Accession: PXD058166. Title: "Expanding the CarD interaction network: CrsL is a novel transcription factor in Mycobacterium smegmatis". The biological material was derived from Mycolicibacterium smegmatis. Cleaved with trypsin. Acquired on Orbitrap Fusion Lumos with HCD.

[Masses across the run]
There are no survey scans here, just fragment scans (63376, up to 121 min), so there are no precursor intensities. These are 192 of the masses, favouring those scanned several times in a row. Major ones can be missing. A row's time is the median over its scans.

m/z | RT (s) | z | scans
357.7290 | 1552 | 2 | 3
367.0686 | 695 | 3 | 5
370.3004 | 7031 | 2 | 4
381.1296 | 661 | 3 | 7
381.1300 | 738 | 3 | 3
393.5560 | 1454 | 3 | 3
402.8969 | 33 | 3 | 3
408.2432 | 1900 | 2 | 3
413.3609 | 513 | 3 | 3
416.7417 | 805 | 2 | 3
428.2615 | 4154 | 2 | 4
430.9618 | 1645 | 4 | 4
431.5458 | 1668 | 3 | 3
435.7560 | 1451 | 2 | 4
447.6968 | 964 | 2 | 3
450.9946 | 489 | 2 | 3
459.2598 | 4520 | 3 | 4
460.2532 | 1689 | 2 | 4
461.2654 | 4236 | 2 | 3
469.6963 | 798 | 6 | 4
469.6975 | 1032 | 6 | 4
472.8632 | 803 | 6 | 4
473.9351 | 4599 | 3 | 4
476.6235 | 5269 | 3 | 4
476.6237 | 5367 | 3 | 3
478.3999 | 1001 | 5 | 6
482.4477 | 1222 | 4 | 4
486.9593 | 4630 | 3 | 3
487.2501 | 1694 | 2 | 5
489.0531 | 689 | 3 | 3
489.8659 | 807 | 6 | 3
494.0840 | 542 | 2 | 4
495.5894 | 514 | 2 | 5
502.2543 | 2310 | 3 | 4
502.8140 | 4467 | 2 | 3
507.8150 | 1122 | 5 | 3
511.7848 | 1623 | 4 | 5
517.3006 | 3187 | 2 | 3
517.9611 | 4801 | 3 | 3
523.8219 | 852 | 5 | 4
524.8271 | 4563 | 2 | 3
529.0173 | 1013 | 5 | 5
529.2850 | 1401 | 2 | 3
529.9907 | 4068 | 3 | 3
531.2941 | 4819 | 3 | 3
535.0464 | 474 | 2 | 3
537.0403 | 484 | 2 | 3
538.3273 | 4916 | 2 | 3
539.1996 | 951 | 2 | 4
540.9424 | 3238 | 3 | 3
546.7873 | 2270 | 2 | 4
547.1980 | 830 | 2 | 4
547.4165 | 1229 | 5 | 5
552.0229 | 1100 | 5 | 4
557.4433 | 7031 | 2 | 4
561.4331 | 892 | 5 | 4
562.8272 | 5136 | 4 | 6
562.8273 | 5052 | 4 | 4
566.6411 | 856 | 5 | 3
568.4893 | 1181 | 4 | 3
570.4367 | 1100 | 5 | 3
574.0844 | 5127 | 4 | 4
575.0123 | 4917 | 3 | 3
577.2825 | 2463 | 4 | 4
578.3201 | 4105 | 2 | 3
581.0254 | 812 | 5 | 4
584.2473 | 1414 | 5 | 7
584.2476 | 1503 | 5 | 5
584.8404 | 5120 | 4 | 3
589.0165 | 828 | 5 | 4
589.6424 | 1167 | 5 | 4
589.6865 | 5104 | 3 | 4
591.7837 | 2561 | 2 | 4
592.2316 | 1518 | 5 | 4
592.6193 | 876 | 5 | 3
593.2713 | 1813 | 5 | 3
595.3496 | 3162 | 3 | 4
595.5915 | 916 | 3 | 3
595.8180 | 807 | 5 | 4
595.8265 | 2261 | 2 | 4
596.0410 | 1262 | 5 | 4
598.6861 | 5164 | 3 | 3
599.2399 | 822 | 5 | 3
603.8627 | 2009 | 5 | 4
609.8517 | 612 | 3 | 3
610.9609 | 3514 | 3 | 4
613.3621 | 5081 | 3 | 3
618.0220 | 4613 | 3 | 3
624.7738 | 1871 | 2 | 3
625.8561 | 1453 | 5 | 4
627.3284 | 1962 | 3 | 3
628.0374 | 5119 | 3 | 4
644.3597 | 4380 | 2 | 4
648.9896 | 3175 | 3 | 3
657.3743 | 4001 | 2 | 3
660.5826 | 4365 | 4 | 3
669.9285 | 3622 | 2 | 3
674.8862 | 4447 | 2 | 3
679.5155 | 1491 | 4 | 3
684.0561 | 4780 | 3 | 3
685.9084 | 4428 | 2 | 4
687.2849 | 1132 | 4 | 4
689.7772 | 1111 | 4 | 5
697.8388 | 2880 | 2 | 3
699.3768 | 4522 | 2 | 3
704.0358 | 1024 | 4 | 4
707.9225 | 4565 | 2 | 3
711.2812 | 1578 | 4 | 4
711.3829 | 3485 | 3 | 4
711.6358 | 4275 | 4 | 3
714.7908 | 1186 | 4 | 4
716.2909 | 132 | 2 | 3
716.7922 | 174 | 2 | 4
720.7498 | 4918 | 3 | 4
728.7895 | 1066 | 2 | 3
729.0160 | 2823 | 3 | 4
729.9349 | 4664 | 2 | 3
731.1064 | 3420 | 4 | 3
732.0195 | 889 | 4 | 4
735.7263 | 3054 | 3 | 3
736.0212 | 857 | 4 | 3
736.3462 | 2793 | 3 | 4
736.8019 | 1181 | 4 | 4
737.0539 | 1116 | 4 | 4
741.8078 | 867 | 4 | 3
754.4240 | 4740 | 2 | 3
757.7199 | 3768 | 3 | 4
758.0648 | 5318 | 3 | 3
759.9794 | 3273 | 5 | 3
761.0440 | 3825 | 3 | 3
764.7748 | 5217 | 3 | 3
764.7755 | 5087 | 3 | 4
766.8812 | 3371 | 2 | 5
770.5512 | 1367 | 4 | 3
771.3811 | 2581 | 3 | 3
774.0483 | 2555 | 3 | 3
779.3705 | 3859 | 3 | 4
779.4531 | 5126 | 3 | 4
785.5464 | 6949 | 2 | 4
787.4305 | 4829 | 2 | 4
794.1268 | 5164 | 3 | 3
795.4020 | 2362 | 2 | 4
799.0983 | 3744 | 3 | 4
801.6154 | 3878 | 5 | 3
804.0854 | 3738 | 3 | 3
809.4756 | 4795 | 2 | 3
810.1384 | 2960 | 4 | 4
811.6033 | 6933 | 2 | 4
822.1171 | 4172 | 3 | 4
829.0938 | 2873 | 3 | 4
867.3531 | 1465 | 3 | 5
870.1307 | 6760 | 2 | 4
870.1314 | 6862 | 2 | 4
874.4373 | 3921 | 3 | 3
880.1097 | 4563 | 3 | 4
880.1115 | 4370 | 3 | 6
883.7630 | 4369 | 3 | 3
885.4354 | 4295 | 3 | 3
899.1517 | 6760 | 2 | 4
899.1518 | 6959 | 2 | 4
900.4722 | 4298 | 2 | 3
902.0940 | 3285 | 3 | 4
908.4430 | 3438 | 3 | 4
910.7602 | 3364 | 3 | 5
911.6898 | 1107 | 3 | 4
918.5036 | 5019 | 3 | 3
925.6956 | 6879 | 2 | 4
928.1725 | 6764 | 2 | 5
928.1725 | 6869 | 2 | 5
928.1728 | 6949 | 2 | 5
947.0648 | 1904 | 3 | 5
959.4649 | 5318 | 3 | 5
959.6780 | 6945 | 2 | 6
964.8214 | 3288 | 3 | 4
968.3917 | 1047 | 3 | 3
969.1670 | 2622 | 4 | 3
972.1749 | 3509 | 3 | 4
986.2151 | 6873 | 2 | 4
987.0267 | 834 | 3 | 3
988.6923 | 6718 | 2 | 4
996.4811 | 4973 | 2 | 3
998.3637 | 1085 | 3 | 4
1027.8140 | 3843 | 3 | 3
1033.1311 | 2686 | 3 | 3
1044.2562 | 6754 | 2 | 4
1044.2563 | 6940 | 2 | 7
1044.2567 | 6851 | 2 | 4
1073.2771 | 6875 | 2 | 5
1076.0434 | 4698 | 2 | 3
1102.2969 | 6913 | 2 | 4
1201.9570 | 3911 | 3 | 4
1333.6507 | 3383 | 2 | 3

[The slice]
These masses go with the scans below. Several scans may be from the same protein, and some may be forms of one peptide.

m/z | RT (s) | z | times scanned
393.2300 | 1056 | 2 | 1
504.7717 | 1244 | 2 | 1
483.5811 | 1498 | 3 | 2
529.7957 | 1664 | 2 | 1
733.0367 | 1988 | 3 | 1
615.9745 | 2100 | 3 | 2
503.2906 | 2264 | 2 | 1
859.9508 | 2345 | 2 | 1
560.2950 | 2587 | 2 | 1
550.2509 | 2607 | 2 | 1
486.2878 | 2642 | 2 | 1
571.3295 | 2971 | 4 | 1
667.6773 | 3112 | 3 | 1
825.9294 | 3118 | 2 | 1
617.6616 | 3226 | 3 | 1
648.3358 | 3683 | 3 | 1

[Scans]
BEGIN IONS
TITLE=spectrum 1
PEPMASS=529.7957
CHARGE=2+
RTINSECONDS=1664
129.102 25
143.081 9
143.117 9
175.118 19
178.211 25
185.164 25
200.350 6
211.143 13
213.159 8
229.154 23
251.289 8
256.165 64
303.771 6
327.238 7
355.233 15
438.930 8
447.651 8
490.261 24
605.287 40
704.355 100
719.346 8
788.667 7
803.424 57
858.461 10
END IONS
Possible peptides: {"AALVVDSVER": 0.99}
Protein: Polyketide synthase (pks, Q3L885)
Peak identities:
ion	m/z
y1	175.118
y4	490.261
y5	605.287
y6	704.355
y7	803.424
b2	143.081
b3	256.165
b4	355.233
a4	327.238
LV-CO internal	185.164
LV internal	213.159

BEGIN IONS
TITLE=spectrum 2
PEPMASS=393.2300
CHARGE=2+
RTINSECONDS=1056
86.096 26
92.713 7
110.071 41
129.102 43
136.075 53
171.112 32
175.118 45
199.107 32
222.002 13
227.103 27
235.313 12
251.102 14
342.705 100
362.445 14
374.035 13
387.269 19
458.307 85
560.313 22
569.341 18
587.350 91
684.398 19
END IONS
Possible peptides: {"TPEALVR": 0.98}
Protein: Polyketide synthase (pks, Q3L885)
Peak identities:
ion	m/z
y1	175.118
y3	387.269
y4	458.307
y5	587.350
y6	684.398
y6++	342.705
b2	199.107
y5-H2O	569.341
a2	171.112
PE internal	227.103
immonium L/I	86.096

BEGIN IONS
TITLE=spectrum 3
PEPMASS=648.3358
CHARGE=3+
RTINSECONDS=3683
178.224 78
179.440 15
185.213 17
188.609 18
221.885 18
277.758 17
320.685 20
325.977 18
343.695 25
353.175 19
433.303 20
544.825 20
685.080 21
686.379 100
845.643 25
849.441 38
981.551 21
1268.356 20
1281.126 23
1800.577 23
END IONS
Possible peptides: {"GEWTPLPAEIYPITEAR": 0.60, "none of these": 0.40}
Protein: Polyketide synthase (pks, Q3L885), if the peptide is right
Peak identities:
ion	m/z
y6	686.379
y6++	343.695
y7	849.441

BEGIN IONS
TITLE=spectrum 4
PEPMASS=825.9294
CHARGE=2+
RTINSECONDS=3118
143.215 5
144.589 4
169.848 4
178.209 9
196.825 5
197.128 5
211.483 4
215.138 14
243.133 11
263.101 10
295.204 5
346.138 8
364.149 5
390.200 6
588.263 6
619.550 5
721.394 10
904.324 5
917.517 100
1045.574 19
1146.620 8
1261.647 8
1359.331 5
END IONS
Possible peptides: {"ELFDTQPVFAQTVR": 0.90}
Protein: Polyketide synthase (pks, Q3L885)
Peak identities:
ion	m/z
y6	721.394
y8	917.517
y9	1045.574
y10	1146.620
y11	1261.647
b2	243.133
b3	390.200
b5-H2O	588.263
a2	215.138
PV internal	197.128
FD internal	263.101
FDT-H2O internal	346.138
FDT internal	364.149

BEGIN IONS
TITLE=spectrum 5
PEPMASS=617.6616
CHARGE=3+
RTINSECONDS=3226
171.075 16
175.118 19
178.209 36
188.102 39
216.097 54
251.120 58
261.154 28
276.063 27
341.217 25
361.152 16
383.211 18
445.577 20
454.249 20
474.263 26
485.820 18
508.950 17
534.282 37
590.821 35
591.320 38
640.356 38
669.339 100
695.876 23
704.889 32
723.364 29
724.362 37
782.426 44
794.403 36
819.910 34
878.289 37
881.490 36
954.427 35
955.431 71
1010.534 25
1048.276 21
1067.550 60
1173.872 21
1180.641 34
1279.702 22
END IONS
Possible peptides: {"NTDLQVLGEVLSQAHAR": 0.99}
Protein: Polyketide synthase (pks, Q3L885)
Peak identities:
ion	m/z
y1	175.118
y3	383.211
y4	454.249
y6	669.339
y7	782.426
y8	881.490
y9	1010.534
y10	1067.550
y10++	534.282
y11	1180.641
y11++	590.821
y12	1279.702
y12++	640.356
b2	216.097
y13-NH3++	695.876
b15-H2O++	794.403
a2	188.102
LQV internal	341.217
y11++ isotope	591.320

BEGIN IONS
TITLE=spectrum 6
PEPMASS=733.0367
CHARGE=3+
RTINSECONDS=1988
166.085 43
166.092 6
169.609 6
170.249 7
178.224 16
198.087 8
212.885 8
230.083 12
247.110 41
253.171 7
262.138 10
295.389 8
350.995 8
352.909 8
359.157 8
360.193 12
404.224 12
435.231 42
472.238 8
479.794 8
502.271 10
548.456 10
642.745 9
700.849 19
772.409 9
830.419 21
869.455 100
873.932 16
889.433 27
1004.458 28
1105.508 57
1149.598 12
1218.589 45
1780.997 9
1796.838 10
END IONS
Possible peptides: {"GSAINQDGASGGLTVPNGVAQQR": 0.60, "none of these": 0.40}
Protein: Polyketide synthase (pks, Q3L885), if the peptide is right
Peak identities:
ion	m/z
y4	502.271
y7	772.409
y8	869.455
y8++	435.231
b3-H2O	198.087
Probable co-eluting peptide: VM[Oxidation]ITDGVDDVAASR (2+, m/z 732.85): b2 247.110, b3 360.193, y4 404.224, y9 889.433, y10 1004.458, y11 1105.508, y12 1218.589

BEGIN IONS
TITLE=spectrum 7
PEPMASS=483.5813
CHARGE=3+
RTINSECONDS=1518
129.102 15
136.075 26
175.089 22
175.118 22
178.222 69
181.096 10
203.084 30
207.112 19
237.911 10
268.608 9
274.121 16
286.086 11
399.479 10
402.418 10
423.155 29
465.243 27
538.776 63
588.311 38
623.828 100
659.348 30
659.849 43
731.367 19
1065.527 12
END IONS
Possible peptides: {"MAAVFTAPERAER": 0.99}
Protein: Polyketide synthase (pks, Q3L885)
Peak identities:
ion	m/z
y1	175.118
y8++	465.243
y9++	538.776
y10++	588.311
y11++	623.828
y12++	659.348
b2	203.084
b3	274.121
a2	175.089
y12++ isotope	659.849

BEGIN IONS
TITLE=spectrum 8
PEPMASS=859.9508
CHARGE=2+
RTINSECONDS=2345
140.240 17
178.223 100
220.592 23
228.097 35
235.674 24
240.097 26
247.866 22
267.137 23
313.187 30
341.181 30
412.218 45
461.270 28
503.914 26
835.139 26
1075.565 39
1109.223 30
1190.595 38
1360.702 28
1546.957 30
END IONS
Possible peptides: {"ASSIAVDGGTAASGILGSGK": 0.60, "none of these": 0.40}
Protein: Polyketide synthase (pks, Q3L885), if the peptide is right
Peak identities:
ion	m/z
y5	461.270
y13	1075.565
y14	1190.595
y16	1360.702
b3-H2O	228.097
b4-H2O	341.181
b5-H2O	412.218

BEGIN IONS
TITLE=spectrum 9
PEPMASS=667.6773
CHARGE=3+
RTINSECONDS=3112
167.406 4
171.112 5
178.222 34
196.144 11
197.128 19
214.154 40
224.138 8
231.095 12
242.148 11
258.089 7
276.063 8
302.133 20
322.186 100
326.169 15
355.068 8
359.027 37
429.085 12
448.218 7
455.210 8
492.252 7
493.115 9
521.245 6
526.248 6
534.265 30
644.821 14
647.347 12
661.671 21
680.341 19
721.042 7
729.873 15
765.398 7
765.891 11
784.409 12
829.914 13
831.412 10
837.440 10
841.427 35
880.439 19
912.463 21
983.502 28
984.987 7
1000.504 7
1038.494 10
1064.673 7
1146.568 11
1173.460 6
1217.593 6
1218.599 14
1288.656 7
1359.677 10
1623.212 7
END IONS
Possible peptides: {"QITEAVAAAYAAGHLPDFR": 0.99}
Protein: Polyketide synthase (pks, Q3L885)
Peak identities:
ion	m/z
y2	322.186
y4	534.265
y5	647.347
y7	841.427
y8	912.463
y9	983.502
y9++	492.252
y10	1146.568
y12++	644.821
y13	1359.677
y13++	680.341
y14++	729.873
y15++	765.398
y16++	829.914
y17++	880.439
b2	242.148
b8	784.409
y8-NH3++	448.218
b2-H2O	224.138
b3-NH3	326.169
b4-NH3	455.210
b5-NH3	526.248
b9-H2O	837.440
b10-H2O	1000.504
b17-H2O++	831.412
a2	214.154
precursor-H2O+++	661.671
AV internal	171.112
TE internal	231.095
TEA internal	302.133

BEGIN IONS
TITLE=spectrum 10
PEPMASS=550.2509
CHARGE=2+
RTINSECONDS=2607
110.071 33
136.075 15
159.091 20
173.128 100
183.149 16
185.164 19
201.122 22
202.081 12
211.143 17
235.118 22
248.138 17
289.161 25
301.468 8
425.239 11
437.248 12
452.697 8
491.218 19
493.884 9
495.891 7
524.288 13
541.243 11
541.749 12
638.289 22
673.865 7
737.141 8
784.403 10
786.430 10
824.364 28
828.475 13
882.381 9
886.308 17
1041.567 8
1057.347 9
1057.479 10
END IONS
Possible peptides: {"QFWFSDNR": 0.98}
Protein: Polyketide synthase (pks, Q3L885)
Peak identities:
ion	m/z
y2	289.161
y4	491.218
y5	638.289
y6	824.364
a2	248.138
precursor-H2O++	541.243
precursor-NH3++	541.749
immonium W	159.091

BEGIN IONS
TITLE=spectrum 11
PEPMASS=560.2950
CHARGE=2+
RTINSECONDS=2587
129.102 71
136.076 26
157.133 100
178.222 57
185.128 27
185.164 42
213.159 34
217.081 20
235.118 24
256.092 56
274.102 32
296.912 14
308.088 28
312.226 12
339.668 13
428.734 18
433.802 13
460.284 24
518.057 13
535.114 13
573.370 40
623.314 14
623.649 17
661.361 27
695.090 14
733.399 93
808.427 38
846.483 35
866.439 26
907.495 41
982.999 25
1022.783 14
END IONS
Possible peptides: {"DSALC[Carbamidomethyl]LATLR": 0.90}
Protein: UPF0301 protein MSMEG_6921/MSMEI_6732 (MSMEG_6921, A0R7H8)
Peak identities:
ion	m/z
y4	460.284
y5	573.370
y6	733.399
y7	846.483
b3	274.102
b3-H2O	256.092
Probable co-eluting peptide: LVVFSSIAGAR (2+, m/z 560.33): b2 213.159, b3 312.226, y7 661.361, y8 808.427, y9 907.495

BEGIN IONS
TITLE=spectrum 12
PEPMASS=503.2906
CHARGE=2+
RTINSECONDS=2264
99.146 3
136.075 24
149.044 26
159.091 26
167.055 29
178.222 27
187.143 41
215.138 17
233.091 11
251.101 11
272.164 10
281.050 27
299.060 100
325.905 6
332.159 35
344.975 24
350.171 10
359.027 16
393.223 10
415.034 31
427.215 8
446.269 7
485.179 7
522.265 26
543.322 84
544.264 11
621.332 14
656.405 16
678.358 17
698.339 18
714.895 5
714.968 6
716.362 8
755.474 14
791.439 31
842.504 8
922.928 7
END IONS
Possible peptides: {"YSVLPLSAR": 0.99}
Protein: Polyketide synthase (pks, Q3L885)
Peak identities:
ion	m/z
y4	446.269
y5	543.322
y5++	272.164
y6	656.405
y7	755.474
y8	842.504
b2	251.101
b3	350.171
b2-H2O	233.091
b3-H2O	332.159
immonium Y	136.075
Probable co-eluting peptide: RINC[Carbamidomethyl]PGWVEAFR (3+, m/z 502.25): y3 393.223, y4 522.265, b4 544.264, y5 621.332, b6 698.339

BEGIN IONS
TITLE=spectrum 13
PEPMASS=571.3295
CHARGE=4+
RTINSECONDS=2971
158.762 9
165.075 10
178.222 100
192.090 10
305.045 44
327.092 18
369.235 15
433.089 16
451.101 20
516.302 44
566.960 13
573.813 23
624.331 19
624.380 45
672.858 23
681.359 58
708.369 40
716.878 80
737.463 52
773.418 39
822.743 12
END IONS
Possible peptides: {"VRPGTLLLANTDLLEPTFRR": 0.90}
Protein: UPF0301 protein MSMEG_6921/MSMEI_6732 (MSMEG_6921, A0R7H8)
Peak identities:
ion	m/z
y8++	516.302
y9++	573.813
y10++	624.331
y11++	681.359
y12++	716.878
y13++	773.418
b6	624.380
b7	737.463
b7++	369.235
y12-NH3++	708.369

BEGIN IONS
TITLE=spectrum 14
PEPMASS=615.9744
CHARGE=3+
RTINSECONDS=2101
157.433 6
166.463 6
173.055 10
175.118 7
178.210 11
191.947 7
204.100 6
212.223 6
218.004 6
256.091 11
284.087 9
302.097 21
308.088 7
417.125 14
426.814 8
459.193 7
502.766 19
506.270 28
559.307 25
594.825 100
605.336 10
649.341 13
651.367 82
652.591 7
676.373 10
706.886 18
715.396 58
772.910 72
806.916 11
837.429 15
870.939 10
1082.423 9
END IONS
Possible peptides: {"DGEDQIALRGDAVYAPR": 0.99}
Protein: Polyketide synthase (pks, Q3L885)
Peak identities:
ion	m/z
y1	175.118
y4	506.270
y5	605.336
y6	676.373
y9++	502.766
y10++	559.307
y11++	594.825
y12++	651.367
y13++	715.396
y14++	772.910
y15++	837.429
b2	173.055
b3	302.097
b4	417.125
y13-NH3++	706.886
b3-H2O	284.087

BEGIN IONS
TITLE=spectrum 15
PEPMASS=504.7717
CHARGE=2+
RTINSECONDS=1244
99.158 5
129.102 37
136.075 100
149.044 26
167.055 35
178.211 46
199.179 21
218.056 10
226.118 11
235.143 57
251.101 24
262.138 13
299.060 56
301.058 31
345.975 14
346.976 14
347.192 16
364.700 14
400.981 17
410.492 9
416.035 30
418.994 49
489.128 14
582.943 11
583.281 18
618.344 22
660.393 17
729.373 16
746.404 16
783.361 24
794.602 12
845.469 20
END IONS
Possible peptides: {"YGQVTLAEK": 0.65, "none of these": 0.35}
Protein: Polyketide synthase (pks, Q3L885), if the peptide is right
Peak identities:
ion	m/z
y3	347.192
y6	660.393
y8	845.469
y1-H2O	129.102
immonium Y	136.075

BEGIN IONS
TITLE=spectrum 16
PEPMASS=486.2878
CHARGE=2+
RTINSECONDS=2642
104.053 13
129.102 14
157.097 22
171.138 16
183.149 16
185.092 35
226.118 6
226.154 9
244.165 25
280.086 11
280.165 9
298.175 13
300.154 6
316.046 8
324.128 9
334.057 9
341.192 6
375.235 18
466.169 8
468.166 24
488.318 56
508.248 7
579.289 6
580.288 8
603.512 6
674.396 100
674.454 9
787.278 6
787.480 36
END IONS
Possible peptides: {"SPIWLVTR": 0.99}
Protein: Polyketide synthase (pks, Q3L885)
Peak identities:
ion	m/z
y3	375.235
y4	488.318
y5	674.396
y6	787.480
b2	185.092
b3	298.175
b3-H2O	280.165
a2	157.097

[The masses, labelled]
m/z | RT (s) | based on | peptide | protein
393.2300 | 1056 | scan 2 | TPEALVR | pks
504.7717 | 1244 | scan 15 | YGQVTLAEK (uncertain) | pks, if the peptide is right
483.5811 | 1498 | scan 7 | MAAVFTAPERAER | pks
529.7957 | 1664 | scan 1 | AALVVDSVER | pks
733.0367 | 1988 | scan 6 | GSAINQDGASGGLTVPNGVAQQR (uncertain) | pks, if the peptide is right
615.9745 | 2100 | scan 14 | DGEDQIALRGDAVYAPR | pks
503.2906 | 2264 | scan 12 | YSVLPLSAR | pks
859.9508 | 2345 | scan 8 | ASSIAVDGGTAASGILGSGK (uncertain) | pks, if the peptide is right
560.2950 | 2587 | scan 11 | DSALC[Carbamidomethyl]LATLR | MSMEG_6921
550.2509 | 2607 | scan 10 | QFWFSDNR | pks
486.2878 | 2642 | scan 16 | SPIWLVTR | pks
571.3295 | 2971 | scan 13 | VRPGTLLLANTDLLEPTFRR | MSMEG_6921
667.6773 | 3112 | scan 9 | QITEAVAAAYAAGHLPDFR | pks
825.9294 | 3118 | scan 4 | ELFDTQPVFAQTVR | pks
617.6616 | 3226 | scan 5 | NTDLQVLGEVLSQAHAR | pks
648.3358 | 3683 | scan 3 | GEWTPLPAEIYPITEAR (uncertain) | pks, if the peptide is right

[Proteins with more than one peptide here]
- Scans 1, 2, 4, 5, 7, 9, 10, 12, 14 and 16: 10 peptides of Polyketide synthase (pks, Q3L885). These scans cover residues 456-471, 678-690, 852-870, 891-898, 1083-1090, 1148-1164, 2061-2070, 2115-2128 and 2803-2819 of its 3652 residues. Scans 3, 6, 8 and 15 may belong here too.
- Scans 11 and 13: 2 peptides of UPF0301 protein MSMEG_6921/MSMEI_6732 (MSMEG_6921, A0R7H8). These scans cover residues 18-37 and 89-98 of its 201 residues.